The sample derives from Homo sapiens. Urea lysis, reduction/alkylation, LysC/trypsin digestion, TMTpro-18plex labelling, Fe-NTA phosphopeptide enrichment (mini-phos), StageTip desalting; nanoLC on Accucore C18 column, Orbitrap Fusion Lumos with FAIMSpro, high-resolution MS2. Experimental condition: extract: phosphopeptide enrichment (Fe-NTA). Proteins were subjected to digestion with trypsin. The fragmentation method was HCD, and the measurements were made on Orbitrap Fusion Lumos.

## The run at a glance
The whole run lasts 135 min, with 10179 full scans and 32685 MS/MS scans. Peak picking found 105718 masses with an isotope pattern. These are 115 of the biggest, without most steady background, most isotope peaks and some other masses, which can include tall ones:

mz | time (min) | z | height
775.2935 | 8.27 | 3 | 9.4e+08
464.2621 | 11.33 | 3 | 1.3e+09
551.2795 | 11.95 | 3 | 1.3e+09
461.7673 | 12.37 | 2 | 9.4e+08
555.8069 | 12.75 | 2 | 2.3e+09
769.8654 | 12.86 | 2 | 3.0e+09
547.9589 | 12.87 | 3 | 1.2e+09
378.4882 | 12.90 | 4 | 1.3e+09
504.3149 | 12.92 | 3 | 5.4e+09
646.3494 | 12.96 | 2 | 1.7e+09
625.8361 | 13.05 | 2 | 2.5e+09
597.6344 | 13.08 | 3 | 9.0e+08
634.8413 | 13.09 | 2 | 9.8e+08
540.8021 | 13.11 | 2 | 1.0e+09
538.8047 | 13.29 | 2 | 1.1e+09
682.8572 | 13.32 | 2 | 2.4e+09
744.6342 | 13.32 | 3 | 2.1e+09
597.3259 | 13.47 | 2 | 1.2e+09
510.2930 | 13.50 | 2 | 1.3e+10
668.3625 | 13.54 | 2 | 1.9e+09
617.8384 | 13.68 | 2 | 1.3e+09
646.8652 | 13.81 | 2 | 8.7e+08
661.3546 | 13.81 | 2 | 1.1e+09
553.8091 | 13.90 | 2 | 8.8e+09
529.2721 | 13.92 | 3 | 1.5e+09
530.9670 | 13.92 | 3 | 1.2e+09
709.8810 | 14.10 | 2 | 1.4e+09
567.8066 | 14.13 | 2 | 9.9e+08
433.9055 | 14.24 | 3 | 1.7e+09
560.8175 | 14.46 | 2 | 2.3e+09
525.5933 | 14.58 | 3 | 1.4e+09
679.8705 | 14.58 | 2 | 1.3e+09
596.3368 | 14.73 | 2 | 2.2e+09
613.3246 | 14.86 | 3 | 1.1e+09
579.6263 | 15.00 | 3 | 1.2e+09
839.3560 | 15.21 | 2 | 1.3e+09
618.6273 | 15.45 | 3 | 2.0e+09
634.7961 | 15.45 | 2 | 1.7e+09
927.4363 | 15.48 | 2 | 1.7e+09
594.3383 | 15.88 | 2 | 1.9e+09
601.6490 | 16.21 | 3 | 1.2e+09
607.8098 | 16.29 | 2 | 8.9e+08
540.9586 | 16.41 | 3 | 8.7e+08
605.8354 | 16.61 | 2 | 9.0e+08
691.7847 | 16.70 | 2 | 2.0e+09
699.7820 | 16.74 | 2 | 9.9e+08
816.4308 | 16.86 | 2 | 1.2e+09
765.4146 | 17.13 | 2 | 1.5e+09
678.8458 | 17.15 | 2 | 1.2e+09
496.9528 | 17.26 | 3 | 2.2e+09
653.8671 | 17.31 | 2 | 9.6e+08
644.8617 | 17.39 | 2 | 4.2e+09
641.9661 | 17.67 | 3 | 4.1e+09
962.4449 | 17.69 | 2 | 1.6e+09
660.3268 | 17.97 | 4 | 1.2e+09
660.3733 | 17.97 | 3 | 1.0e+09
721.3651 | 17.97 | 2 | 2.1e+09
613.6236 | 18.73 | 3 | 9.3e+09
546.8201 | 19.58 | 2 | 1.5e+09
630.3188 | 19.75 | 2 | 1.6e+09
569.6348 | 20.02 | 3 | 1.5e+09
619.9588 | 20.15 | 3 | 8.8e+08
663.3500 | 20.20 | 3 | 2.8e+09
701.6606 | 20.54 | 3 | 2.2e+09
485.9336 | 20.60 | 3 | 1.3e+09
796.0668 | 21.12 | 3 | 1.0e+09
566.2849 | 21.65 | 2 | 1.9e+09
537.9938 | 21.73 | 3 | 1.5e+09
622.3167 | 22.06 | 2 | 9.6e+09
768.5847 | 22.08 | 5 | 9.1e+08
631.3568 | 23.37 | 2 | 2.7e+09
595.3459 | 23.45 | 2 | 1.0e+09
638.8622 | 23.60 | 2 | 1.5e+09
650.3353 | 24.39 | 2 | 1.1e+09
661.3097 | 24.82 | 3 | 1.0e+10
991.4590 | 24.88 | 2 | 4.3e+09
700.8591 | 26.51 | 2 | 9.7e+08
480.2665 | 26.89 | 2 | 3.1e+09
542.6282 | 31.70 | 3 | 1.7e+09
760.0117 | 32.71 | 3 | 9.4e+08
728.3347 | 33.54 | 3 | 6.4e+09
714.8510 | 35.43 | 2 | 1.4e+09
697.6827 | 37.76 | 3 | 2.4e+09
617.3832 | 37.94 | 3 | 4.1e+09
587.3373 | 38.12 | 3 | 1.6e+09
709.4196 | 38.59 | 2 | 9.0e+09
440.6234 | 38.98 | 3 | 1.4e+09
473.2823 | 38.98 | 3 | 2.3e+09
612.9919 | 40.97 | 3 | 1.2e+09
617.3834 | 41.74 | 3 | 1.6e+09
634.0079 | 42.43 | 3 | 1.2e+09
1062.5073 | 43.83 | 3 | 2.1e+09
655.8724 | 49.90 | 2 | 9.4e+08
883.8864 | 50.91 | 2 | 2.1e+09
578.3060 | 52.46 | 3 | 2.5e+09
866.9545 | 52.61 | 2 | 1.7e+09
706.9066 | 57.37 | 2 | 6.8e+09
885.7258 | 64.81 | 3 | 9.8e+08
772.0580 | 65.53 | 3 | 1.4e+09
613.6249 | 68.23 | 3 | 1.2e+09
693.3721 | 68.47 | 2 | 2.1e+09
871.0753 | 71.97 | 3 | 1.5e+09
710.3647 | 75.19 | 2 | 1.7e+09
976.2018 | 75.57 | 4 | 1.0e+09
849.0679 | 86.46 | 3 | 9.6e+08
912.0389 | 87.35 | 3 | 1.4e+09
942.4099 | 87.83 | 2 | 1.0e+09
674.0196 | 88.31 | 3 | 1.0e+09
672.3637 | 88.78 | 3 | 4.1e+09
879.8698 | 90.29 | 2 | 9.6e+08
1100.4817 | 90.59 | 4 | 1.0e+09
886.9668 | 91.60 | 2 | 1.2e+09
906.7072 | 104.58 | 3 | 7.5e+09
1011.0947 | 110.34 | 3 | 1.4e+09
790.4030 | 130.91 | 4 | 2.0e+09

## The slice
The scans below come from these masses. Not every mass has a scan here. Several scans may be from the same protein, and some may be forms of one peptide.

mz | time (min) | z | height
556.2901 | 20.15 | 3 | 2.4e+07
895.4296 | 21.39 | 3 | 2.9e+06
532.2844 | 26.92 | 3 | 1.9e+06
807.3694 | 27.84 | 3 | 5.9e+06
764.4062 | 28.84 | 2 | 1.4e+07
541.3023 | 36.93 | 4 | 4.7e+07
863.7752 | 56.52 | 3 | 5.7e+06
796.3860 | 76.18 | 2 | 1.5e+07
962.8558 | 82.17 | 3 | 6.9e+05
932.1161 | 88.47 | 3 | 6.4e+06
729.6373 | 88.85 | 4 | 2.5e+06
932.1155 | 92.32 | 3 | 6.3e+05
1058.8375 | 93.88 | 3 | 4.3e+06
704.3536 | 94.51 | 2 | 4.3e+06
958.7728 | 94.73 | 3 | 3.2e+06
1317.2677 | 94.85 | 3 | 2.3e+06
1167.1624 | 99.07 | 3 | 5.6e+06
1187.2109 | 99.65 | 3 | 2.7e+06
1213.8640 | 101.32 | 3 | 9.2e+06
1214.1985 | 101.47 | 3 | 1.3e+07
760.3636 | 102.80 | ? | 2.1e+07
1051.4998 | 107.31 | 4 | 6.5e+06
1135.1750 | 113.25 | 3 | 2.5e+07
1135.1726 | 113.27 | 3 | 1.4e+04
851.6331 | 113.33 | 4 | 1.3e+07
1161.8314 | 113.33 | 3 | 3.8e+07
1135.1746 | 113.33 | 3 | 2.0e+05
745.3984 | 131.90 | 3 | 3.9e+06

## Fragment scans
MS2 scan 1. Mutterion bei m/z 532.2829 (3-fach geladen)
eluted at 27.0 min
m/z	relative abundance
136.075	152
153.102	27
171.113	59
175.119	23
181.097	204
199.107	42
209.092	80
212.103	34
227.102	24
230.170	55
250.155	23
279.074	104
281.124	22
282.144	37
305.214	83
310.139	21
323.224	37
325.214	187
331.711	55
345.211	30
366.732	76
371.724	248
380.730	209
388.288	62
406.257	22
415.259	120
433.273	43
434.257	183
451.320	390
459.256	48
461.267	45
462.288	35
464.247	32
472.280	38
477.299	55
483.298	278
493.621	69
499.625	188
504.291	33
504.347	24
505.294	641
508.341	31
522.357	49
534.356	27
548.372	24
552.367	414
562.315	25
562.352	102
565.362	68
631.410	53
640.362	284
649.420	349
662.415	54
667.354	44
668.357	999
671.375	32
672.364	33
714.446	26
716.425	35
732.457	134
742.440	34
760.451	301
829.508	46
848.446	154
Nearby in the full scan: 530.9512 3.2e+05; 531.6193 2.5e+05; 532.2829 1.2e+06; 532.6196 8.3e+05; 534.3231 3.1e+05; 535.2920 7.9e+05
Identified fragments: 451.320: y1, 552.367: y2, 649.420: y3, 325.214: y3++, 464.247: y5++, 434.257: b1, 505.294: b2, 668.357: b3, 534.356: y2-H2O, 631.410: y3-H2O, 732.457: y4-H3PO4, 366.732: y4-H3PO4++, 829.508: y5-H3PO4, 415.259: y5-H3PO4++, 848.446: b5-H3PO4, 406.257: a1, 477.299: a2, 640.362: a3, 499.625: prec-H3PO4+++, 171.113: int. PT-CO, 181.097: int. PT-H2O, 199.107: int. PT, 279.074: int. PT(ph), 136.075: immonium Y, 305.214: intact tag
Ranked matches:
- (tmtpro)-EAYPT(ph)PTK(tmtpro) (secure, 99%)
Source protein: Oxysterol-binding protein-related protein 8 (OSBPL8, Q9BZF1)

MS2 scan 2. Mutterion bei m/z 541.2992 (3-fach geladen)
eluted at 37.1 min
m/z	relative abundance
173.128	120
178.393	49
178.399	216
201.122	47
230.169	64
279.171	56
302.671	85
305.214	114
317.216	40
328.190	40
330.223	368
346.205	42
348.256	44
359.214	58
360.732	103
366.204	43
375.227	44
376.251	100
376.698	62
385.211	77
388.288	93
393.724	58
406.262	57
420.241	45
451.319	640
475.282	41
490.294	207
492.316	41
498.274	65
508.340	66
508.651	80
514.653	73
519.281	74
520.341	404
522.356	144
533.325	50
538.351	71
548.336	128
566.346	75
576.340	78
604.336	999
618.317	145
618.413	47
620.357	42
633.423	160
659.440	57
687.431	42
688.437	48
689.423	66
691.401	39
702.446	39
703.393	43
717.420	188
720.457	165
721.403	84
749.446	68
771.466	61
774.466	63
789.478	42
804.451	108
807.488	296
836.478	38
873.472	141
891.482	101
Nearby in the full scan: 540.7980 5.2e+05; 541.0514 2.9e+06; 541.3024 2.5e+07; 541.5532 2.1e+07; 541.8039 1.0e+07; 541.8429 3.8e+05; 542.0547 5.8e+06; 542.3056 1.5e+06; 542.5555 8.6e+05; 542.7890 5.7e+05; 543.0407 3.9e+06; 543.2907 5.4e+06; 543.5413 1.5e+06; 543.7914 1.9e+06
Identified fragments: 451.319: y1, 618.317: y2, 366.204: y3++, 376.251: b1, 490.294: b2, 604.336: b3, 717.420: b4, 804.451: b5, 891.482: b6, 520.341: y2-H3PO4, 633.423: y3-H3PO4, 317.216: y3-H3PO4++, 720.457: y4-H3PO4, 360.732: y4-H3PO4++, 807.488: y5-H3PO4, 873.472: b6-H2O, 348.256: a1, 576.340: a3, 689.423: a4, 173.128: int. LS-CO, 201.122: int. LS, 305.214: intact tag
Ranked matches:
- (tmtpro)-ANNLSSLS(ph)K(tmtpro) (secure, 99%)
Source protein: Vesicle-trafficking protein SEC22b (SEC22B, O75396)

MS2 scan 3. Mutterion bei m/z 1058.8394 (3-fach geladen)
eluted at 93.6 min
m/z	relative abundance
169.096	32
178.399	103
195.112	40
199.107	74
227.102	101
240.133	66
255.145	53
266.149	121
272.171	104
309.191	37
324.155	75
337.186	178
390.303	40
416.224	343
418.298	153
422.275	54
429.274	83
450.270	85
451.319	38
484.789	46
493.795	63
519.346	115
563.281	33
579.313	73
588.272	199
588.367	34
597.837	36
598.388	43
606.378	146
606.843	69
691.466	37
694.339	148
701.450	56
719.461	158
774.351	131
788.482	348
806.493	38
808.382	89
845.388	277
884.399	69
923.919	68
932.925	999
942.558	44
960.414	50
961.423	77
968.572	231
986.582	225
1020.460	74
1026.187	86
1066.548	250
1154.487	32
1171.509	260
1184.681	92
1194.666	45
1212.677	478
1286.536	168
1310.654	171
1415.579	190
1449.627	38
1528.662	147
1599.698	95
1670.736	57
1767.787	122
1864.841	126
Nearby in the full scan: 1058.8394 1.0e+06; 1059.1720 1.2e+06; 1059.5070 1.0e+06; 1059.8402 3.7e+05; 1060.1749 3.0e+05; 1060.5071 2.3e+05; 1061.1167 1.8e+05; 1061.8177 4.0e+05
Identified fragments: 272.171: y2, 416.224: y4, 588.272: y6, 774.351: y7, 845.388: y8, 960.414: y9, 1171.509: y11, 1286.536: y12, 1415.579: y13, 1528.662: y14, 1599.698: y15, 1670.736: y16, 1767.787: y17, 884.399: y17++, 1864.841: y18, 932.925: y18++, 418.298: b1, 519.346: b2, 606.378: b3, 719.461: b4, 1310.654: b9, 255.145: y2-NH3, 1154.487: y11-NH3, 923.919: y18-H2O++, 588.367: b3-H2O, 701.450: b4-H2O, 788.482: b5-H3PO4, 986.582: b7-H3PO4, 1066.548: b7-H2O, 1212.677: b9-H3PO4, 390.303: a1, 691.466: a4, 169.096: int. PA, 195.112: int. PP, 199.107: int. PT, 227.102: int. PE, 240.133: int. PAA, 266.149: int. PPA, 324.155: int. PEP, 337.186: int. PPAA, 450.270: int. PPAAL, 563.281: int. PEPPAA, 579.313: int. PPAALE
Ranked matches:
- (tmtpro)-ITSIS(ph)PTPEPPAALEDNPDAWGDGSPR (favoured, 75%)
- (tmtpro)-ITSISPT(ph)PEPPAALEDNPDAWGDGSPR (outside chance, 20%)
The fragments leave the site open.
Source protein: Nuclear factor of activated T-cells, cytoplasmic 4 (NFATC4, Q14934)

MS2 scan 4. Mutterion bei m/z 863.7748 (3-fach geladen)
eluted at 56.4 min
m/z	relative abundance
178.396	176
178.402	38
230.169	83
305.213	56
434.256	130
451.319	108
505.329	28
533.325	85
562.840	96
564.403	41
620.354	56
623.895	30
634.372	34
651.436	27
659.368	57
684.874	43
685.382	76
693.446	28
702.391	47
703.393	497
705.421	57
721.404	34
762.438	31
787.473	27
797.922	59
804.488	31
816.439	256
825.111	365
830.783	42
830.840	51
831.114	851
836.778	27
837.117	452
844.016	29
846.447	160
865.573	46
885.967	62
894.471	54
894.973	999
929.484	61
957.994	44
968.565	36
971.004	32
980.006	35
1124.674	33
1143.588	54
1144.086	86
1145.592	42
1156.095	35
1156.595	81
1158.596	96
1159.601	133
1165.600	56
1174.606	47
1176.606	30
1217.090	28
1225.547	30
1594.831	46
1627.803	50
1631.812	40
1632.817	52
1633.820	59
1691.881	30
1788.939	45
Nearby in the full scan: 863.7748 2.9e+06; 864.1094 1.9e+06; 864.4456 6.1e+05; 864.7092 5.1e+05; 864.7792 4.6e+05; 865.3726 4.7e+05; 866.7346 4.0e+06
Identified fragments: 451.319: y1, 564.403: y2, 693.446: y3, 968.565: y5, 1124.674: y6, 562.840: y6++, 620.354: y7++, 684.874: y8++, 1594.831: y10, 797.922: y10++, 1691.881: y11, 846.447: y11++, 1788.939: y12, 894.973: y12++, 434.256: b1, 533.325: b2, 634.372: b3, 885.967: y12-H2O++, 929.484: y13-H3PO4++, 980.006: y14-H3PO4++, 703.393: b4-H3PO4, 505.329: a2, 831.114: prec-H3PO4+++, 305.213: intact tag
Ranked matches:
- (tmtpro)-EVTS(ph)PPPEEDRFQELK(tmtpro) (secure, 99%)
Source protein: BLOC-2 complex member HPS5 (HPS5, Q9UPZ3)

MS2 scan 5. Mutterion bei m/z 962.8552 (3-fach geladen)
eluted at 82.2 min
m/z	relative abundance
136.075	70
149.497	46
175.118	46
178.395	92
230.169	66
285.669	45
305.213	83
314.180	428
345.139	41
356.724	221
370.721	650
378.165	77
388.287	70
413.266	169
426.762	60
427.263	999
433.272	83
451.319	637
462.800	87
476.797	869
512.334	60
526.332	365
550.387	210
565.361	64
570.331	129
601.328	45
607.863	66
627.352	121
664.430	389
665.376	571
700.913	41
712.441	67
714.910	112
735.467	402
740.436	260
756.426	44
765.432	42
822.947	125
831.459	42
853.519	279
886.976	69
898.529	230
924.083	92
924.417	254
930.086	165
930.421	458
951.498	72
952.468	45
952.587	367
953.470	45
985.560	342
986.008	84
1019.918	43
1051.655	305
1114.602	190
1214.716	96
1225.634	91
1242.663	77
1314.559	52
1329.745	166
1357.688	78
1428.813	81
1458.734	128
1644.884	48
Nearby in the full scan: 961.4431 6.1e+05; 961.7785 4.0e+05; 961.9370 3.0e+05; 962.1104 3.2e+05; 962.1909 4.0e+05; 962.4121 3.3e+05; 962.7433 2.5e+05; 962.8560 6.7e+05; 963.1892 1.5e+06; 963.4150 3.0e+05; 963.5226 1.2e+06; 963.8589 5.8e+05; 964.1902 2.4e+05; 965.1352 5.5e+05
Identified fragments: 451.319: y1, 550.387: y2, 664.430: y3, 735.467: y4, 898.529: y5, 985.560: y6, 1114.602: y7, 1242.663: y8, 1357.688: y9, 1458.734: y10, 433.272: b2, 570.331: b3, 285.669: b3++, 627.352: b4, 314.180: b4++, 740.436: b5, 370.721: b5++, 853.519: b6, 427.263: b6++, 952.587: b7, 476.797: b7++, 1051.655: b8, 526.332: b8++, 1214.716: b9, 607.863: b9++, 1329.745: b10, 665.376: b10++, 1428.813: b11, 714.910: b11++, 765.432: b12++, 1644.884: b13, 822.947: b13++, 886.976: b14++, 951.498: b15++, 1225.634: y8-NH3, 756.426: b12-H2O++, 986.008: b16-H2O++, 712.441: a5, 345.139: int. TDQ, 378.165: int. VYD, 136.075: immonium Y, 305.213: intact tag
Ranked matches:
- (tmtpro)-GAHGIIVVYDVTDQESYANVK(tmtpro) (secure, 99%)
Source protein: Ras-related protein Rab-1B (RAB1B, Q9H0U4)

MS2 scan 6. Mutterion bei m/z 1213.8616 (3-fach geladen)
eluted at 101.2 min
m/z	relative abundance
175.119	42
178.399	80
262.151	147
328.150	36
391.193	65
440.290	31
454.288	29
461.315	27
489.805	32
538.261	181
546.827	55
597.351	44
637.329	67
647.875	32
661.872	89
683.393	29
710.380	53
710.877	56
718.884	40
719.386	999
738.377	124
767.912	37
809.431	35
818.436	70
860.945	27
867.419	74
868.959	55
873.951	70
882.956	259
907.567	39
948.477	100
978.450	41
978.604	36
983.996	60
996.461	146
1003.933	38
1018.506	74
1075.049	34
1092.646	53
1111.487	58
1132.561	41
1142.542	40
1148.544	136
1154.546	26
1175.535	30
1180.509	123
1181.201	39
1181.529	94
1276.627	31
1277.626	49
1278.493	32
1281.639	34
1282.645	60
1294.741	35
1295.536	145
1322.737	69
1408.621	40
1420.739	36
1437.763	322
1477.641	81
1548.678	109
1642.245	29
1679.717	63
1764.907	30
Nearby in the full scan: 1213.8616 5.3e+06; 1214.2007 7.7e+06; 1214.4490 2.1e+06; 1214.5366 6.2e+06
Identified fragments: 175.119: y1, 262.151: y2, 391.193: y3, 538.261: y4, 637.329: y5, 738.377: y6, 867.419: y7, 996.461: y8, 1111.487: y9, 1278.493: y10, 461.315: b1, 907.567: b5, 454.288: b5++, 978.604: b6, 489.805: b6++, 1092.646: b7, 546.827: b7++, 597.351: b8++, 1322.737: b9, 661.872: b9++, 1437.763: b10, 719.386: b10++, 767.912: b11++, 818.436: b12++, 1764.907: b13, 882.956: b13++, 948.477: b14++, 983.996: b15++, 978.450: y8-H2O, 1180.509: y10-H3PO4, 1295.536: y11-H3PO4, 1408.621: y12-H3PO4, 1420.739: b10-NH3, 710.380: b10-H2O++, 710.877: b10-NH3++, 809.431: b12-H2O++, 873.951: b13-H2O++, 1018.506: b16-H3PO4++, 1075.049: b17-H3PO4++, 1132.561: b18-H3PO4++, 1294.741: a9, 1181.201: prec-H3PO4+++, 328.150: int. PTE, 1181.529: prec-H3PO4+++ 13C
Ranked matches:
- (tmtpro)-RYGLLANTEDPTEMAS(ph)LDS(ph)DEETVFESR (secure, 99%)
Source protein: Protein FAM174C (FAM174C, Q9BVV8)

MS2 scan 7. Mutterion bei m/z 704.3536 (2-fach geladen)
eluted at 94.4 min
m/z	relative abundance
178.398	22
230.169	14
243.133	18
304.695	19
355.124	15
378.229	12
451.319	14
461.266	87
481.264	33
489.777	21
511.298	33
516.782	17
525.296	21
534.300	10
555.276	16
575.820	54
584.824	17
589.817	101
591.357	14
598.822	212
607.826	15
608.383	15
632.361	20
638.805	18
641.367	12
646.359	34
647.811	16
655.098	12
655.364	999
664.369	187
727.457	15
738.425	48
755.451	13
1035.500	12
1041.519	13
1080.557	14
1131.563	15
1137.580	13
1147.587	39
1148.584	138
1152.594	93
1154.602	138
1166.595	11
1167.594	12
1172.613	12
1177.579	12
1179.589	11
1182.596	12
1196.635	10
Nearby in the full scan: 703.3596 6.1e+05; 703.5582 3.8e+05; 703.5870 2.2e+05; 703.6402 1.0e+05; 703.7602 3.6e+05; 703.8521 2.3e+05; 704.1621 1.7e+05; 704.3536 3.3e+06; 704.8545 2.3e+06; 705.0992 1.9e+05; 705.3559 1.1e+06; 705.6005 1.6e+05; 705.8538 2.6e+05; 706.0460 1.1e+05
Identified fragments: 608.383: b2, 755.451: b3, 638.805: b8++, 243.133: y2-H2O, 555.276: y6-H3PO4, 591.357: b2-NH3, 738.425: b3-NH3, 461.266: b5-H3PO4++, 489.777: b6-H3PO4++, 525.296: b7-H3PO4++, 589.817: b8-H3PO4++, 727.457: a3, 655.364: prec-H3PO4++
Ranked matches:
- (tmtpro)-FRFPS(ph)GAEL (secure, 99%)
Source protein: Transmembrane channel-like protein 8 (TMC8, Q8IU68)

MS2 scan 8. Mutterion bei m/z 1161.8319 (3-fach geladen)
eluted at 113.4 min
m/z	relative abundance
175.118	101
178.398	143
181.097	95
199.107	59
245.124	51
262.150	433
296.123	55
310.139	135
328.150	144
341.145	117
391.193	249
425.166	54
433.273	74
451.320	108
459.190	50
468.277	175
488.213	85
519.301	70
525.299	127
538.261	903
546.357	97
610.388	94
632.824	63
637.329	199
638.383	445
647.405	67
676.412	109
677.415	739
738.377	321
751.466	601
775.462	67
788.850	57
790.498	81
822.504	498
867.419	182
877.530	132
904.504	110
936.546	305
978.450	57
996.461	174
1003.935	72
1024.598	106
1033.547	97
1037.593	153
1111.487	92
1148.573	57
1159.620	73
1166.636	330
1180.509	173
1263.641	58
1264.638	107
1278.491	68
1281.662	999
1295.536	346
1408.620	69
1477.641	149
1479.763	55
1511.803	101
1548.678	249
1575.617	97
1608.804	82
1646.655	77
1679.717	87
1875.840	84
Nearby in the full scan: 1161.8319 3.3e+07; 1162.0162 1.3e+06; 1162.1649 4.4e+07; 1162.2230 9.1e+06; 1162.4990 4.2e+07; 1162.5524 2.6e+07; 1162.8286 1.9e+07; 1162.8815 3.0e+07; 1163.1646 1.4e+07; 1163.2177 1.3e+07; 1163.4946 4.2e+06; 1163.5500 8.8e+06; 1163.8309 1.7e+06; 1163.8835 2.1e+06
Against scan 6, the neutral mass is about 156.09 Da lighter. Shared peaks include scan 6's y3, y4, y5, y6, y7, y8, y9 and y10. Shifted by that mass: scan 6's b5 to 751.466 (b4 here), b6 to 822.504 (b5 here), b7 to 936.546 (b6 here), b9 to 1166.636 (b8 here), b10 to 1281.662 (b9 here).
Identified fragments: 175.118: y1, 262.150: y2, 391.193: y3, 538.261: y4, 637.329: y5, 738.377: y6, 867.419: y7, 996.461: y8, 1111.487: y9, 1278.491: y10, 468.277: b1, 525.299: b2, 638.383: b3, 751.466: b4, 822.504: b5, 936.546: b6, 1037.593: b7, 1166.636: b8, 1281.662: b9, 1479.763: b11, 1608.804: b12, 245.124: y2-NH3, 978.450: y8-H2O, 1180.509: y10-H3PO4, 1295.536: y11-H3PO4, 1408.620: y12-H3PO4, 1575.617: y13-H3PO4, 1646.655: y14-H3PO4, 1263.641: b9-H2O, 1264.638: b9-NH3, 610.388: a3, 181.097: int. PT-H2O, 199.107: int. PT, 310.139: int. PTE-H2O, 328.150: int. PTE, 459.190: int. PTEM
Ranked matches:
- (tmtpro)-YGLLANTEDPTEMAS(ph)LDS(ph)DEETVFESR (secure, 99%)
Source protein: Protein FAM174C (FAM174C, Q9BVV8)

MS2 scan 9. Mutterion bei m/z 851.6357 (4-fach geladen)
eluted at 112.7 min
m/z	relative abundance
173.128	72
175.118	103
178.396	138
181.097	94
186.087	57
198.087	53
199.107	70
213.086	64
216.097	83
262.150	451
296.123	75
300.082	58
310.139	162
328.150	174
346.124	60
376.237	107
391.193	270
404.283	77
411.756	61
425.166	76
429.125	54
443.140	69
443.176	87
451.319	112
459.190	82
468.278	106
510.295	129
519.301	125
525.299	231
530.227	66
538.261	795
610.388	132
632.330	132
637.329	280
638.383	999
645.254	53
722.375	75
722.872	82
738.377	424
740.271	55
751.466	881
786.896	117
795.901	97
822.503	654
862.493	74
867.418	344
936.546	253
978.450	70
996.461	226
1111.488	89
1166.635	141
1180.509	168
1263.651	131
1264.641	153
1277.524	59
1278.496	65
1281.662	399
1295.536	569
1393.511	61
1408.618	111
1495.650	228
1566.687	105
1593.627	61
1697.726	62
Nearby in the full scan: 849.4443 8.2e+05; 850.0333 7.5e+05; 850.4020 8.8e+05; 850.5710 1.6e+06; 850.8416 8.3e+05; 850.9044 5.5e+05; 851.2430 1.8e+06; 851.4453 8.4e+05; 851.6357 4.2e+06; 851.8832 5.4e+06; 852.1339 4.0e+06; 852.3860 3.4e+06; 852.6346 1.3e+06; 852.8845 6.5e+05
Against scan 8, the neutral mass is about 79.96 Da lighter. Shared peaks include scan 8's y3, y4, y5, y6, y7, y8, y9 and y10.
Identified fragments: 175.118: y1, 262.150: y2, 391.193: y3, 538.261: y4, 637.329: y5, 738.377: y6, 867.418: y7, 996.461: y8, 1111.488: y9, 1278.496: y10, 1393.511: y11, 1593.627: y13, 468.278: b1, 525.299: b2, 638.383: b3, 751.466: b4, 822.503: b5, 936.546: b6, 1166.635: b8, 1281.662: b9, 978.450: y8-H2O, 1180.509: y10-H3PO4, 1295.536: y11-H3PO4, 1408.618: y12-H3PO4, 1495.650: y13-H3PO4, 1566.687: y14-H3PO4, 1697.726: y15-H3PO4, 1263.651: b9-H2O, 1264.641: b9-NH3, 610.388: a3, 181.097: int. PT-H2O, 186.087: int. AN, 198.087: int. NT-H2O, 199.107: int. PT, 213.086: int. DP, 216.097: int. NT, 310.139: int. PTE-H2O, 328.150: int. PTE, 346.124: int. TED, 443.176: int. TEDP, 459.190: int. PTEM, 530.227: int. PTEMA
Ranked matches:
- (tmtpro)-YGLLANTEDPTEMASLDS(ph)DEETVFESR (secure, 99%)
Source protein: Protein FAM174C (FAM174C, Q9BVV8)

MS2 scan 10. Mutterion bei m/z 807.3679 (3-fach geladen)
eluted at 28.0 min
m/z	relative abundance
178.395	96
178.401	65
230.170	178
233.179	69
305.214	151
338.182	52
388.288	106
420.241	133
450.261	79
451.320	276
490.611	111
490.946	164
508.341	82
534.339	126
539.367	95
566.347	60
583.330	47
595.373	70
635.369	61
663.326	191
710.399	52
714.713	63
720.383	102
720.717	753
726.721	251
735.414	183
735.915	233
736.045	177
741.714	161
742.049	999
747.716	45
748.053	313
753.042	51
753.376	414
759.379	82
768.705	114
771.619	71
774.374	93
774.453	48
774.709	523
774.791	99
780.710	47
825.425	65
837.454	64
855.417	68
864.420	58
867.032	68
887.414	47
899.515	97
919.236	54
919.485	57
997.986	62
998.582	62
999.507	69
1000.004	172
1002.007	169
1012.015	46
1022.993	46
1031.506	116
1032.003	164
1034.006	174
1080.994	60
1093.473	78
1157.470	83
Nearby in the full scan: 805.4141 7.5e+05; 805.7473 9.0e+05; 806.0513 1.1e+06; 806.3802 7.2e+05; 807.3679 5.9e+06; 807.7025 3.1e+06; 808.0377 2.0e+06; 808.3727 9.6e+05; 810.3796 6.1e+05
Identified fragments: 451.320: y1, 566.347: y2, 583.330: y4++, 420.241: b1, 663.326: b3, 635.369: y3-H3PO4, 534.339: y4-H3PO4++, 1157.470: b7-H3PO4, 774.709: prec-H3PO4+++, 305.214: intact tag
Ranked matches:
- (tmtpro)-DQDM(ox)YS(ph)DK(tmtpro)S(ph)DK(tmtpro) (probable, 95%)
Source protein: Oxysterol-binding protein-related protein 8 (OSBPL8, Q9BZF1)

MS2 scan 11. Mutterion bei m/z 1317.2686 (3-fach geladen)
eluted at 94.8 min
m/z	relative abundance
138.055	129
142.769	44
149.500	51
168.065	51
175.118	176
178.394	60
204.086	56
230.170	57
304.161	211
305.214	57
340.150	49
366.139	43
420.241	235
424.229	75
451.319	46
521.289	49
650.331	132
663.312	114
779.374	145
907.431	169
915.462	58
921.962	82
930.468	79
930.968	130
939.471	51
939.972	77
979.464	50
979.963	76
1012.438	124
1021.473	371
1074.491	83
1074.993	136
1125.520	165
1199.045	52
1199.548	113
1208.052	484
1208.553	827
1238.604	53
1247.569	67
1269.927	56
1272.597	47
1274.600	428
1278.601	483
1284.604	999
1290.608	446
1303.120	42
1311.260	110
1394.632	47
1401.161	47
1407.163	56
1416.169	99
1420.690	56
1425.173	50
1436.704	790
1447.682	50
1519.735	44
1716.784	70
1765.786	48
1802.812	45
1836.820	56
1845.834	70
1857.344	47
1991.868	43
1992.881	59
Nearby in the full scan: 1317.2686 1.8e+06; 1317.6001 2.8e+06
Identified fragments: 175.118: y1, 304.161: y2, 663.312: y5, 1012.438: y8, 1125.520: y9, 1238.604: y10, 1436.704: y12, 979.464: y16++, 420.241: b1, 521.289: b2, 650.331: b3, 779.374: b4, 907.431: b5, 1021.473: b6, 1247.569: b8, 1447.682: b10, 1991.868: b14, 1074.491: b15++, 1519.735: y13-H3PO4, 930.468: y16-H3PO4++, 1208.052: b18-H3PO4++, 1311.260: prec-NH3+++, 305.214: intact tag, 930.968: y16-H3PO4++ 13C, 979.963: y16++ 13C, 1074.993: b15++ 13C, 1208.553: b18-H3PO4++ 13C, 1992.881: b14 13C
Ranked matches:
- (tmtpro)-DTEEQNPETVNWEDRPST(ph)PTILGYEVMEER isolated at M+1 (probable, 90%)
Source protein: Sorting nexin-16 (SNX16, P57768)

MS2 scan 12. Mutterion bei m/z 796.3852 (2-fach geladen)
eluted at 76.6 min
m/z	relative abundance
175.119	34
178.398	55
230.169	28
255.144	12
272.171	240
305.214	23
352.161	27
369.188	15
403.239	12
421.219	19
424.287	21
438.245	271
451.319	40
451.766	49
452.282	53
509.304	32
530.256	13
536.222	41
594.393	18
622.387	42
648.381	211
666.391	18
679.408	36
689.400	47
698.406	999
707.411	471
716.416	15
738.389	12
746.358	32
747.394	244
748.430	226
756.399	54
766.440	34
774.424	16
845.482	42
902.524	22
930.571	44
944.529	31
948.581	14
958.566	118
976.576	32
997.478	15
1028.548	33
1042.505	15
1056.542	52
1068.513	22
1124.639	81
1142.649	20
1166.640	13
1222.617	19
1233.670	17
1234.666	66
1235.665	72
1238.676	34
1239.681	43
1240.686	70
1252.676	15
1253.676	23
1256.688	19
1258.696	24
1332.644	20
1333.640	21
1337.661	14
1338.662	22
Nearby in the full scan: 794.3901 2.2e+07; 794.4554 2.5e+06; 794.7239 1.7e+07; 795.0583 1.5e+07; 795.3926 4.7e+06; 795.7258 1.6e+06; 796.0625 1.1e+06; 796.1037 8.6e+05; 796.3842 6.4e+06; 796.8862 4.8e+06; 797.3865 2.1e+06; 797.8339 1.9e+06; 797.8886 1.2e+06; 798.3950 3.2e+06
Identified fragments: 175.119: y1, 272.171: y2, 536.222: y4, 746.358: y6, 452.282: b1, 509.304: b2, 622.387: b3, 679.408: b4, 1056.542: b7, 255.144: y2-NH3, 438.245: y4-H3PO4, 648.381: y6-H3PO4, 1042.505: y10-H3PO4, 748.430: b5-H3PO4, 845.482: b6-H3PO4, 958.566: b7-H3PO4, 1222.617: b9-H3PO4, 424.287: a1, 594.393: a3, 1028.548: a7, 747.394: prec-H3PO4++, 305.214: intact tag
Ranked matches:
- (tmtpro)-FGLGS(ph)PLPS(ph)PR (secure, 99%)
Source protein: Nuclear factor of activated T-cells, cytoplasmic 4 (NFATC4, Q14934)

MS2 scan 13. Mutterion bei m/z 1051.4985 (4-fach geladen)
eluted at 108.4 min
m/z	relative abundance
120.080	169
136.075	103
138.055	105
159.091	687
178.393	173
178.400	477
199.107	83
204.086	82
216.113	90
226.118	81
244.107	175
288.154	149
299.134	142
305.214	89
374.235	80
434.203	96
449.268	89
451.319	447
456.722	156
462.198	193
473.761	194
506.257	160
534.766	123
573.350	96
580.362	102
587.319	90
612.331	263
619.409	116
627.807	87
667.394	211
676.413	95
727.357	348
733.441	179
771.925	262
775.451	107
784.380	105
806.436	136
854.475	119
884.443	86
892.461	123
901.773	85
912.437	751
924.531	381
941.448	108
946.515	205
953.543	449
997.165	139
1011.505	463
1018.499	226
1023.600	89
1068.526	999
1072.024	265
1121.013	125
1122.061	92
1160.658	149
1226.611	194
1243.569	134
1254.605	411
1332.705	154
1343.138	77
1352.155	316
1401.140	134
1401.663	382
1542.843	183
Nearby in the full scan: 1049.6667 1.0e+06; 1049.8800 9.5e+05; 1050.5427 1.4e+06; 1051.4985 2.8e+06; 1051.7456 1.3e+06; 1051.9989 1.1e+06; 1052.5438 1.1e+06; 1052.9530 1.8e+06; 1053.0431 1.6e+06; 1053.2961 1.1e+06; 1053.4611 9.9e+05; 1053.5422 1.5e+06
Identified fragments: 451.319: y1, 580.362: y2, 667.394: y3, 924.531: y6, 1023.600: y7, 1160.658: y8, 1332.705: y10, 1542.843: y12, 771.925: y12++, 941.448: y15++, 1121.013: y18++, 1401.140: y23++, 449.268: b2, 612.331: b3, 727.357: b4, 784.380: b5, 912.437: b6, 1011.505: b7, 1068.526: b8, 1254.605: b9, 1401.663: b10, 806.436: y13-H3PO4++, 892.461: y15-H3PO4++, 1072.024: y18-H3PO4++, 1243.569: y20-NH3++, 1352.155: y23-H3PO4++, 884.443: a6, 1226.611: a9, 216.113: int. GW-CO, 244.107: int. GW, 288.154: int. SLS, 299.134: int. PSN, 462.198: int. PSNY, 120.080: immonium F, 136.075: immonium Y, 159.091: immonium W, 305.214: intact tag
Ranked matches:
- (tmtpro)-GSYN(deam)GQVGWFPSNYVTEEGDS(ph)PLGDHVGSLSEK(tmtpro) isolated at M+1 (probable, 90%)
Source protein: SH2/SH3 adapter protein NCK1 (NCK1, P16333)

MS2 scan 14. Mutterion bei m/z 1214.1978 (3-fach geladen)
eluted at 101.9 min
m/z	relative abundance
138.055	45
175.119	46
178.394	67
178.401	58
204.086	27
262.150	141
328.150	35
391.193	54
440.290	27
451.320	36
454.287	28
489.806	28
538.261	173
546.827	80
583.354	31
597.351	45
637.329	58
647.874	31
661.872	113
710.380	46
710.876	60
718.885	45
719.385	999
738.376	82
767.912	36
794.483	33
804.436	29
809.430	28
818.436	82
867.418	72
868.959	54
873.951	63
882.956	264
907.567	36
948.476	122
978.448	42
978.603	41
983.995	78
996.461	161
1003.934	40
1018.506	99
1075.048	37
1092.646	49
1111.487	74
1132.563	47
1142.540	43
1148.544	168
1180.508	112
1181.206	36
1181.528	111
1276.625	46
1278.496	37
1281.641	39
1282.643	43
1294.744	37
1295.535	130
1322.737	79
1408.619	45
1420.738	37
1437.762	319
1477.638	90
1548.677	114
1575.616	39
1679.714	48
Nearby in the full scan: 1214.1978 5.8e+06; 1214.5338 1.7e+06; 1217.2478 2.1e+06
Identified fragments: 175.119: y1, 262.150: y2, 391.193: y3, 538.261: y4, 637.329: y5, 738.376: y6, 867.418: y7, 996.461: y8, 1111.487: y9, 1278.496: y10, 794.483: b4, 907.567: b5, 454.287: b5++, 978.603: b6, 489.806: b6++, 1092.646: b7, 546.827: b7++, 597.351: b8++, 1322.737: b9, 661.872: b9++, 1437.762: b10, 719.385: b10++, 767.912: b11++, 818.436: b12++, 882.956: b13++, 948.476: b14++, 983.995: b15++, 978.448: y8-H2O, 1180.508: y10-H3PO4, 1295.535: y11-H3PO4, 1408.619: y12-H3PO4, 1575.616: y13-H3PO4, 1420.738: b10-NH3, 710.380: b10-H2O++, 710.876: b10-NH3++, 809.430: b12-H2O++, 873.951: b13-H2O++, 1018.506: b16-H3PO4++, 1075.048: b17-H3PO4++, 1132.563: b18-H3PO4++, 1294.744: a9, 1181.206: prec-H3PO4+++, 328.150: int. PTE
Ranked matches:
- (tmtpro)-RYGLLANTEDPTEMAS(ph)LDS(ph)DEETVFESR isolated at M+1 (secure, 99%)
Source protein: Protein FAM174C (FAM174C, Q9BVV8)

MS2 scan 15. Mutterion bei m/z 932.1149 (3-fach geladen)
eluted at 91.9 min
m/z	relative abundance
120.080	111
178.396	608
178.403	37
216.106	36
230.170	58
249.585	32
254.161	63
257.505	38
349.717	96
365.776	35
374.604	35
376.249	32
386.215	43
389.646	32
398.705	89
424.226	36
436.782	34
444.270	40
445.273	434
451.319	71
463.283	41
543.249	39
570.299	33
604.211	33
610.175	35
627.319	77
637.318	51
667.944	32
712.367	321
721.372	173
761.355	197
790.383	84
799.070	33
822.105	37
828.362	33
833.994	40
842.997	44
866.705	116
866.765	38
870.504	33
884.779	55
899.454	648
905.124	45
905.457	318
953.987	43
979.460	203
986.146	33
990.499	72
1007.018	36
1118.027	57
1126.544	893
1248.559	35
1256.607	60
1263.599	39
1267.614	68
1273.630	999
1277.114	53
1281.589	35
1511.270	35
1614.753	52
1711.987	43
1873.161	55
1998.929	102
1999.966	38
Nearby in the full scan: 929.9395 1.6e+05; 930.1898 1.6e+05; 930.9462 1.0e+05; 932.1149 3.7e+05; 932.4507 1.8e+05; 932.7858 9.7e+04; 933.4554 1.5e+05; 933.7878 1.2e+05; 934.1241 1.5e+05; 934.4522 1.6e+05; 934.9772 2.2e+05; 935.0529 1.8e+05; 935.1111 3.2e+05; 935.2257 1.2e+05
Identified fragments: 386.215: y4, 570.299: y6, 627.319: y7, 790.383: y8, 990.499: y10, 1273.630: y12, 637.318: y12++, 1614.753: y15, 1998.929: y18, 1126.544: y20++, 376.249: b1, 543.249: b2, 398.705: b4++, 761.355: b10++, 1256.607: y12-NH3, 1118.027: y20-NH3++, 445.273: b2-H3PO4, 349.717: b4-H3PO4++, 712.367: b10-H3PO4++, 953.987: b14-H3PO4++, 899.454: prec-H3PO4+++, 254.161: int. PR
Ranked matches:
- (tmtpro)-AS(ph)PRPWTPEDPWSLYGPSPGGR (probable, 90%)
Source protein: Nuclear factor of activated T-cells, cytoplasmic 4 (NFATC4, Q14934)

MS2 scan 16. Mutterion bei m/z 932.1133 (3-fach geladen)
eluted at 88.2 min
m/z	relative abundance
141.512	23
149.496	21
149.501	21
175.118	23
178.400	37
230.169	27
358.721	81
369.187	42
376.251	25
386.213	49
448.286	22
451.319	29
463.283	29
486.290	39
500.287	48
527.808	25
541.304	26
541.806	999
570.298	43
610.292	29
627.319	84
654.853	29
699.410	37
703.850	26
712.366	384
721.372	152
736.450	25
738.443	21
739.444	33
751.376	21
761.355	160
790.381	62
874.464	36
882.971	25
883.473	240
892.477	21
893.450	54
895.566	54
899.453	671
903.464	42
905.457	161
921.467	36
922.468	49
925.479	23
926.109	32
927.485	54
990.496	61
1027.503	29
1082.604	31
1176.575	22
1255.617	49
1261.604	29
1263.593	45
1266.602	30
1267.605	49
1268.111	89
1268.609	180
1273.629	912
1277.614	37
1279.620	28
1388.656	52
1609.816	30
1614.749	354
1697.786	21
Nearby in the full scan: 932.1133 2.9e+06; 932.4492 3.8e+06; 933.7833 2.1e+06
Same precursor as scan 15, but 4 min earlier. A modification may sit on another residue here, which would move the fragments between the two sites. Recurring here: that scan's b10++, y4, y6, y7, y8, y10, y12 and y15.
Identified fragments: 175.118: y1, 386.213: y4, 570.298: y6, 627.319: y7, 790.381: y8, 903.464: y9, 990.496: y10, 1176.575: y11, 1273.629: y12, 1388.656: y13, 1614.749: y15, 376.251: b1, 463.283: b2, 358.721: b4++, 500.287: b6++, 761.355: b10++, 369.187: y4-NH3, 610.292: y7-NH3, 1255.617: y12-H2O, 1697.786: y16-H3PO4, 699.410: b4-NH3, 1082.604: b7-H3PO4, 541.806: b7-H3PO4++, 654.853: b9-H3PO4++, 712.366: b10-H3PO4++, 899.453: prec-H3PO4+++, 926.109: prec-H2O+++
Ranked matches:
- (tmtpro)-ASPRPWT(ph)PEDPWSLYGPSPGGR (secure, 99%)
Source protein: Nuclear factor of activated T-cells, cytoplasmic 4 (NFATC4, Q14934)

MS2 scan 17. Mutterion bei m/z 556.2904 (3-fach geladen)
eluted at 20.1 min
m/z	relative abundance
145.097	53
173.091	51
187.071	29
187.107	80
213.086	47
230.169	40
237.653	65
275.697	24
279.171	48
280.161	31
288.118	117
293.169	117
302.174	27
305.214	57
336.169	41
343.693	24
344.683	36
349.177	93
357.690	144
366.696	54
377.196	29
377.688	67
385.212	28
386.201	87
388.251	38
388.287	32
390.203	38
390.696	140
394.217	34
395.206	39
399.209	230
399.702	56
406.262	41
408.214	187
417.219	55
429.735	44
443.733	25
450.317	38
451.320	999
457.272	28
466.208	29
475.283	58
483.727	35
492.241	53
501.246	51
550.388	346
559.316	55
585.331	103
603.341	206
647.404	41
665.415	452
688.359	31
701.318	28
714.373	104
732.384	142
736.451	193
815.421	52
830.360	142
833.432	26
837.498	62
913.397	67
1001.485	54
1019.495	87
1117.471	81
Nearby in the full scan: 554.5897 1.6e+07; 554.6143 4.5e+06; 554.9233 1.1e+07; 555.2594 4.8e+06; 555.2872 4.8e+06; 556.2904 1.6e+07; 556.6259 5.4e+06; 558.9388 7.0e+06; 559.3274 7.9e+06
Identified fragments: 451.320: y1, 550.388: y2, 275.697: y2++, 665.415: y3, 736.451: y4, 837.498: y5, 406.262: b1, 701.318: b3, 830.360: b4, 1117.471: b7, 647.404: y3-H2O, 475.283: b2-H3PO4, 603.341: b3-H3PO4, 732.384: b4-H3PO4, 833.432: b5-H3PO4, 913.397: b5-H2O, 1019.495: b7-H3PO4, 145.097: int. TA-CO, 173.091: int. TA, 187.071: int. AD, 288.118: int. TAD, 305.214: intact tag
Ranked matches:
- (tmtpro)-TS(ph)QETADVK(tmtpro) (probable, 95%)
Source protein: Nuclear pore complex protein Nup93 (NUP93, Q8N1F7)

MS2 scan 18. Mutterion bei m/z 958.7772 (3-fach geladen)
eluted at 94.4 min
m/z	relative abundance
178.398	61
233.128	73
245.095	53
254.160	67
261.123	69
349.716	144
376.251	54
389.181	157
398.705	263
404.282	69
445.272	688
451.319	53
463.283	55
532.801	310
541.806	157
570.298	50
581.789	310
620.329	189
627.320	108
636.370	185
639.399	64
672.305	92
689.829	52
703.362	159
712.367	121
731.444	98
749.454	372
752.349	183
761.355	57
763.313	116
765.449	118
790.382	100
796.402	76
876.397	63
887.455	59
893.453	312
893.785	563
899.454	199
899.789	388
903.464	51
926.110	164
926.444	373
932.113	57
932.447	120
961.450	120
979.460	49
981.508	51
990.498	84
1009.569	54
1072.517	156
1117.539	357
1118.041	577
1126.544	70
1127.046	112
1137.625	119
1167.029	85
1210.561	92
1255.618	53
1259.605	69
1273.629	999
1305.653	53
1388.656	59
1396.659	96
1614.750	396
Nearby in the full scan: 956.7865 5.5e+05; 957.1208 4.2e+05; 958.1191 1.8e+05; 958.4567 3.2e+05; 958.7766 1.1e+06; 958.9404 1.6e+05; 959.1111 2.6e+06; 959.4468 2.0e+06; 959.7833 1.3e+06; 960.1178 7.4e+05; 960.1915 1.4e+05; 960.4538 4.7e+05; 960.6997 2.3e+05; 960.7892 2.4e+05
Compared with scan 15, the neutral mass is about 79.99 Da heavier. The peaks in common include scan 15's b1, b4++, y6, y7, y8, y10, y12 and y15.
Identified fragments: 570.298: y6, 627.320: y7, 790.382: y8, 903.464: y9, 990.498: y10, 1273.629: y12, 1388.656: y13, 1614.750: y15, 376.251: b1, 796.402: b4, 398.705: b4++, 893.453: b5, 1255.618: y12-H2O, 1117.539: y20-H3PO4++, 445.272: b2-H3PO4, 349.716: b4-H3PO4++, 581.789: b7-H3PO4++, 752.349: b10-H3PO4++, 926.110: prec-H3PO4+++, 254.160: int. PR, 926.444: prec-H3PO4+++ 13C, 1118.041: y20-H3PO4++ 13C
Ranked matches:
- (tmtpro)-AS(ph)PRPWT(ph)PEDPWSLYGPSPGGR (probable, 90%)
Source protein: Nuclear factor of activated T-cells, cytoplasmic 4 (NFATC4, Q14934)

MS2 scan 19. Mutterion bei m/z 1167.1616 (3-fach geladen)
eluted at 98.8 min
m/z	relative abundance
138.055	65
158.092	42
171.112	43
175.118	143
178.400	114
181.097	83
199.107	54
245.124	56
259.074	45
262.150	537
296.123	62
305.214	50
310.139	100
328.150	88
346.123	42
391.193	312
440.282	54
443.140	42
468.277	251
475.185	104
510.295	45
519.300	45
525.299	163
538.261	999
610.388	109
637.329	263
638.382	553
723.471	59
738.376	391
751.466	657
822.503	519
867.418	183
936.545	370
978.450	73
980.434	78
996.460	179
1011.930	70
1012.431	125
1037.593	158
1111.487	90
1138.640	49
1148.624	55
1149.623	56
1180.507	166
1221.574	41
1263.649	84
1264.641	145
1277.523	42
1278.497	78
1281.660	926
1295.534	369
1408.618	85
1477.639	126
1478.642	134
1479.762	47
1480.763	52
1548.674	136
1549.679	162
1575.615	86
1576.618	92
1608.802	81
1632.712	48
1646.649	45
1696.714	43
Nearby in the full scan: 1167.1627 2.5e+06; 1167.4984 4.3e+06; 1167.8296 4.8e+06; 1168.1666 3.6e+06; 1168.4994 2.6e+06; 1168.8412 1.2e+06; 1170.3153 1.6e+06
Relative to scan 8, this peptide measures about 15.99 Da heavier. Recurring here: that scan's y2, y3, y4, y5, y6, y7, y8 and y9.
Identified fragments: 175.118: y1, 262.150: y2, 391.193: y3, 538.261: y4, 637.329: y5, 738.376: y6, 867.418: y7, 996.460: y8, 1111.487: y9, 468.277: b1, 525.299: b2, 638.382: b3, 751.466: b4, 822.503: b5, 936.545: b6, 1037.593: b7, 1281.660: b9, 1479.762: b11, 1608.802: b12, 158.092: y1-NH3, 245.124: y2-NH3, 978.450: y8-H2O, 1180.507: y10-H3PO4, 1295.534: y11-H3PO4, 1408.618: y12-H3PO4, 1575.615: y13-H3PO4, 1646.649: y14-H3PO4, 1148.624: b8-H2O, 1263.649: b9-H2O, 1264.641: b9-NH3, 440.282: a1, 610.388: a3, 723.471: a4, 171.112: int. GL, 181.097: int. PT-H2O, 199.107: int. PT, 310.139: int. PTE-H2O, 328.150: int. PTE, 346.123: int. TED, 475.185: int. PTEM(ox), 305.214: intact tag, 1149.623: b8-H2O 13C, 1480.763: b11 13C, 1576.618: y13-H3PO4 13C
Ranked matches:
- (tmtpro)-YGLLANTEDPTEM(ox)AS(ph)LDS(ph)DEETVFESR (secure, 99%)
Source protein: Protein FAM174C (FAM174C, Q9BVV8)

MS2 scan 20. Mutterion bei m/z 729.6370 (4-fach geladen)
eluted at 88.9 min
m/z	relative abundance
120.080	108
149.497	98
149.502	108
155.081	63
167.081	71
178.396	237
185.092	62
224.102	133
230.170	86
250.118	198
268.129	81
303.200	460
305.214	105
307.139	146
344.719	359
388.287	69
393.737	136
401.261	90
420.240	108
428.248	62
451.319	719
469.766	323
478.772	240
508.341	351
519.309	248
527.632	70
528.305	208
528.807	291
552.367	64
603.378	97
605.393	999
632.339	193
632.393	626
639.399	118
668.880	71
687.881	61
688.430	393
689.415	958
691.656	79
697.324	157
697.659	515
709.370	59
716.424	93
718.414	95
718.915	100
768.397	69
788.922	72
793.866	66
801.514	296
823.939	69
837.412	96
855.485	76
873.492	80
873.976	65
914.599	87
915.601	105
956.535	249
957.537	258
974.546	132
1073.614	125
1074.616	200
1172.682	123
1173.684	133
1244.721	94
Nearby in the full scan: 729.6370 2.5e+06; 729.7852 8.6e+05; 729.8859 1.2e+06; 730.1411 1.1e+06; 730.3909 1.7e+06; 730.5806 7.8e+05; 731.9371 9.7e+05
Identified fragments: 451.319: y1, 508.341: y2, 605.393: y3, 303.200: y3++, 420.240: b1, 519.309: b2, 632.393: b3, 689.415: b4, 873.492: b6, 974.546: b7, 1073.614: b8, 1172.682: b9, 688.430: y4-H3PO4, 768.397: y4-H2O, 344.719: y4-H3PO4++, 801.514: y5-H3PO4, 401.261: y5-H3PO4++, 914.599: y6-H3PO4, 855.485: b6-H2O, 956.535: b7-H2O, 155.081: int. GP, 167.081: int. PS-H2O, 185.092: int. PS, 305.214: intact tag, 957.537: b7-H2O 13C, 1173.684: b9 13C
Ranked matches:
- (tmtpro)-DVLGPSTVVANSDESQLLT(ph)PGK(tmtpro) (secure, 99%)
Source protein: Oxysterol-binding protein-related protein 8 (OSBPL8, Q9BZF1)

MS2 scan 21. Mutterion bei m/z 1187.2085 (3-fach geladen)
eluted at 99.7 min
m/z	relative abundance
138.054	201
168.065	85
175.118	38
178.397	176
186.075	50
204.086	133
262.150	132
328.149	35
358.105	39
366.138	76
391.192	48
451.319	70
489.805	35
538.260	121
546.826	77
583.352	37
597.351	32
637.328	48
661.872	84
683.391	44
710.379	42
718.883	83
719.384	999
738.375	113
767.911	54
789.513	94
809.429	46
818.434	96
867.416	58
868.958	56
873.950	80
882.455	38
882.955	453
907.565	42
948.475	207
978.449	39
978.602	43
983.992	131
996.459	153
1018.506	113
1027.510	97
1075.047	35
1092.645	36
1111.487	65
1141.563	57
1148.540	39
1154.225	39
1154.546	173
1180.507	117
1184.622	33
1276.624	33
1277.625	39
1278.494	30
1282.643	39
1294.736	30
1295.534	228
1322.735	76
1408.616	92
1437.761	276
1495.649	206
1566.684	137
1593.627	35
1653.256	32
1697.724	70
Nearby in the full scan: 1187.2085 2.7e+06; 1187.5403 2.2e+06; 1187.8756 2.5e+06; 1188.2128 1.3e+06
Compared with scan 6, the neutral mass is about 79.96 Da lighter. Shared peaks include that scan's y3, y4, y5, y6, y7, y8, y9 and y10.
Identified fragments: 175.118: y1, 262.150: y2, 391.192: y3, 538.260: y4, 637.328: y5, 738.375: y6, 867.416: y7, 996.459: y8, 1111.487: y9, 1278.494: y10, 1593.627: y13, 907.565: b5, 978.602: b6, 489.805: b6++, 1092.645: b7, 546.826: b7++, 597.351: b8++, 1322.735: b9, 661.872: b9++, 1437.761: b10, 719.384: b10++, 767.911: b11++, 818.434: b12++, 882.955: b13++, 948.475: b14++, 983.992: b15++, 1027.510: b16++, 1141.563: b18++, 978.449: y8-H2O, 1180.507: y10-H3PO4, 1295.534: y11-H3PO4, 1408.616: y12-H3PO4, 1495.649: y13-H3PO4, 1566.684: y14-H3PO4, 1697.724: y15-H3PO4, 710.379: b10-H2O++, 809.429: b12-H2O++, 873.950: b13-H2O++, 1018.506: b16-H2O++, 1075.047: b17-H2O++, 1294.736: a9, 1154.546: prec-H3PO4+++, 328.149: int. PTE
Ranked matches:
- (tmtpro)-RYGLLANTEDPTEMASLDS(ph)DEETVFESR (secure, 99%)
Source protein: Protein FAM174C (FAM174C, Q9BVV8)

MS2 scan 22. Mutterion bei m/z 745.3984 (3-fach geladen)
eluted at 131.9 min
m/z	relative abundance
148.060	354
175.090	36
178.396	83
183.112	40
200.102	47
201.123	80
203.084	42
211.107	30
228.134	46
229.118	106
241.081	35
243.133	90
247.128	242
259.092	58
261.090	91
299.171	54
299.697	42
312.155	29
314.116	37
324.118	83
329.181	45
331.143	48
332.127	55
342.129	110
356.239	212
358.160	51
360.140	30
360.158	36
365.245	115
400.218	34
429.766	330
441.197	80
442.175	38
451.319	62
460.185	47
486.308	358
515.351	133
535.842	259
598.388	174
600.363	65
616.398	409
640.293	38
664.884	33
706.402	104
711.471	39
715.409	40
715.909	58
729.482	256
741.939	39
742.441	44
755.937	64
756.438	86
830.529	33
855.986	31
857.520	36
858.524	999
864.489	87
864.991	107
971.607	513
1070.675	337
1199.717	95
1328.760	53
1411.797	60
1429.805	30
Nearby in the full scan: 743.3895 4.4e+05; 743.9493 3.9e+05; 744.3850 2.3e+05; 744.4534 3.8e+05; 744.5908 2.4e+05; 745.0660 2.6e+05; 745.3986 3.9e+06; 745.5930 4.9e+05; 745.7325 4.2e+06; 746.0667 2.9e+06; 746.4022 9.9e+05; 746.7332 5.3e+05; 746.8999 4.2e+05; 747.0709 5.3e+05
Identified fragments: 148.060: y1, 247.128: y2, 515.351: b2, 616.398: b3, 729.482: b4, 858.524: b5, 971.607: b6, 1070.675: b7, 1199.717: b8, 1328.760: b9, 1429.805: b10, 229.118: y2-H2O, 358.160: y3-H2O, 598.388: b3-H2O, 711.471: b4-H2O, 1411.797: b10-H2O, 830.529: a5, 175.090: int. AM-CO, 183.112: int. TV-H2O, 200.102: int. QA, 201.123: int. TV, 203.084: int. AM, 228.134: int. VQ, 241.081: int. EE-H2O, 243.133: int. LE, 259.092: int. EE, 261.090: int. ME, 299.171: int. VQA, 314.116: int. AME-H2O, 329.181: int. TVQ, 331.143: int. QAM, 332.127: int. AME, 342.129: int. EET-H2O, 360.140: int. EET, 360.158: int. MEV, 400.218: int. TVQA, 460.185: int. QAME
Ranked matches:
- (tmtpro)-PLTLELVEETVQAMEVE (secure, 99%)
Source protein: Proteasome subunit beta type-10 (PSMB10, P40306)

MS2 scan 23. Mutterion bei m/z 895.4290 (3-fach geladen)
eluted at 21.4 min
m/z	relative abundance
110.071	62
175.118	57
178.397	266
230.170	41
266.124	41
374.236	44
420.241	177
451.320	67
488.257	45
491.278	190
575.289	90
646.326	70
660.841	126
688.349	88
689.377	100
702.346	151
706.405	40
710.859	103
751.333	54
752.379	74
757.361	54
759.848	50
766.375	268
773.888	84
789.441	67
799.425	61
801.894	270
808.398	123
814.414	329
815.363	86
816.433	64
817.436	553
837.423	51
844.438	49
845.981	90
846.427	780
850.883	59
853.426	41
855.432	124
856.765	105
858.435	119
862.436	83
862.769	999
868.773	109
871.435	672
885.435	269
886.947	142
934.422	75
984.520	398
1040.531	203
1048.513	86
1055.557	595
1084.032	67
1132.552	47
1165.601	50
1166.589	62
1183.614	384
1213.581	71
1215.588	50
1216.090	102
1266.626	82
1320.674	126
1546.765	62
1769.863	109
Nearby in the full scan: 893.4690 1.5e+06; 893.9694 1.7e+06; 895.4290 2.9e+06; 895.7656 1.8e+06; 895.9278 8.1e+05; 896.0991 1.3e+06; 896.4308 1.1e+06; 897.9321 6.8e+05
Identified fragments: 175.118: y1, 488.257: y5, 575.289: y6, 646.326: y7, 814.414: y9, 871.435: y10, 984.520: y11, 1055.557: y12, 1183.614: y13, 1320.674: y14, 660.841: y14++, 1546.765: y16, 773.888: y16++, 934.422: y19++, 420.241: b1, 491.278: b2, 689.377: b4, 817.436: b5, 751.333: b11++, 815.363: b12++, 850.883: b13++, 853.426: y10-H2O, 1165.601: y13-H2O, 1166.589: y13-NH3, 808.398: y17-H3PO4++, 1769.863: y19-H3PO4, 885.435: y19-H3PO4++, 1048.513: y22-H3PO4++, 1084.032: y23-H3PO4++, 799.425: b5-H2O, 1040.531: b8-H3PO4, 1266.626: b10-H3PO4, 702.346: b11-H3PO4++, 766.375: b12-H3PO4++, 801.894: b13-H3PO4++, 858.435: b14-H3PO4++, 886.947: b15-H3PO4++, 789.441: a5, 862.769: prec-H3PO4+++, 266.124: int. HQ, 110.071: immonium H
Ranked matches:
- (tmtpro)-DAPTQPGS(ph)PEHQALGPAASGAQGR (secure, 99%)
Source protein: Dendrin (DDN, O94850)

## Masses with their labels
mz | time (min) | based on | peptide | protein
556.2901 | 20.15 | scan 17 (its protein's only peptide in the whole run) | (tmtpro)-TS(ph)QETADVK(tmtpro) | NUP93 (rests on one peptide)
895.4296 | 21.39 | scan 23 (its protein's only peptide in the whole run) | (tmtpro)-DAPTQPGS(ph)PEHQALGPAASGAQGR | DDN (rests on one peptide)
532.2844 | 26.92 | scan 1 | (tmtpro)-EAYPT(ph)PTK(tmtpro) | OSBPL8
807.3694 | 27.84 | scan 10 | (tmtpro)-DQDM(ox)YS(ph)DK(tmtpro)S(ph)DK(tmtpro) | OSBPL8
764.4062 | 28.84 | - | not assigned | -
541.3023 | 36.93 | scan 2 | (tmtpro)-ANNLSSLS(ph)K(tmtpro) | SEC22B
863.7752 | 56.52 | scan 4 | (tmtpro)-EVTS(ph)PPPEEDRFQELK(tmtpro) | HPS5
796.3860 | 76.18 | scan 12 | (tmtpro)-FGLGS(ph)PLPS(ph)PR | NFATC4
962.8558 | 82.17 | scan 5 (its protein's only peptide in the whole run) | (tmtpro)-GAHGIIVVYDVTDQESYANVK(tmtpro) | RAB1B (rests on one peptide)
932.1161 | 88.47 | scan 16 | (tmtpro)-ASPRPWT(ph)PEDPWSLYGPSPGGR | NFATC4
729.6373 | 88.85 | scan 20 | (tmtpro)-DVLGPSTVVANSDESQLLT(ph)PGK(tmtpro) | OSBPL8
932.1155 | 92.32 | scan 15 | (tmtpro)-AS(ph)PRPWTPEDPWSLYGPSPGGR | NFATC4
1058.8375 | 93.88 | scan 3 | (tmtpro)-ITSIS(ph)PTPEPPAALEDNPDAWGDGSPR (site uncertain) | NFATC4
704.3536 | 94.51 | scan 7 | (tmtpro)-FRFPS(ph)GAEL | TMC8
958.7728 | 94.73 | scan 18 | (tmtpro)-AS(ph)PRPWT(ph)PEDPWSLYGPSPGGR | NFATC4
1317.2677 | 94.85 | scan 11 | (tmtpro)-DTEEQNPETVNWEDRPST(ph)PTILGYEVMEER isolated at M+1 | SNX16
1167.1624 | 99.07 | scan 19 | (tmtpro)-YGLLANTEDPTEM(ox)AS(ph)LDS(ph)DEETVFESR | FAM174C
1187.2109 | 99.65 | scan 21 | (tmtpro)-RYGLLANTEDPTEMASLDS(ph)DEETVFESR | FAM174C
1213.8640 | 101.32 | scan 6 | (tmtpro)-RYGLLANTEDPTEMAS(ph)LDS(ph)DEETVFESR | FAM174C
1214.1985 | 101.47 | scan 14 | (tmtpro)-RYGLLANTEDPTEMAS(ph)LDS(ph)DEETVFESR isolated at M+1 | FAM174C
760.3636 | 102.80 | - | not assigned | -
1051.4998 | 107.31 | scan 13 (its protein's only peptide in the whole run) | (tmtpro)-GSYN(deam)GQVGWFPSNYVTEEGDS(ph)PLGDHVGSLSEK(tmtpro) isolated at M+1 | NCK1 (rests on one peptide)
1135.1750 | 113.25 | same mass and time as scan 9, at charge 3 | (tmtpro)-YGLLANTEDPTEMASLDS(ph)DEETVFESR | FAM174C
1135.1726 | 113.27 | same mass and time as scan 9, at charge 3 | (tmtpro)-YGLLANTEDPTEMASLDS(ph)DEETVFESR | FAM174C
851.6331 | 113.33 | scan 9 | (tmtpro)-YGLLANTEDPTEMASLDS(ph)DEETVFESR | FAM174C
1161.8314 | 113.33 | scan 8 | (tmtpro)-YGLLANTEDPTEMAS(ph)LDS(ph)DEETVFESR | FAM174C
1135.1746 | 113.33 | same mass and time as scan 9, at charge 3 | (tmtpro)-YGLLANTEDPTEMASLDS(ph)DEETVFESR | FAM174C
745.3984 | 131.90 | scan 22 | (tmtpro)-PLTLELVEETVQAMEVE | PSMB10

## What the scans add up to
- Scans 1, 10 and 20: 3 peptides of Oxysterol-binding protein-related protein 8 (OSBPL8, Q9BZF1). These scans cover residues 21-42, 50-57 and 323-333 of its 889 residues.
- Scans 3, 12, 15, 16 and 18: 3 peptides of Nuclear factor of activated T-cells, cytoplasmic 4 (NFATC4, Q14934). These scans cover residues 118-144 and 209-241 of its 902 residues.
- Scans 6, 8, 9, 14, 19 and 21: 2 peptides of Protein FAM174C (FAM174C, Q9BVV8). These scans cover residues 102-129 of its 132 residues.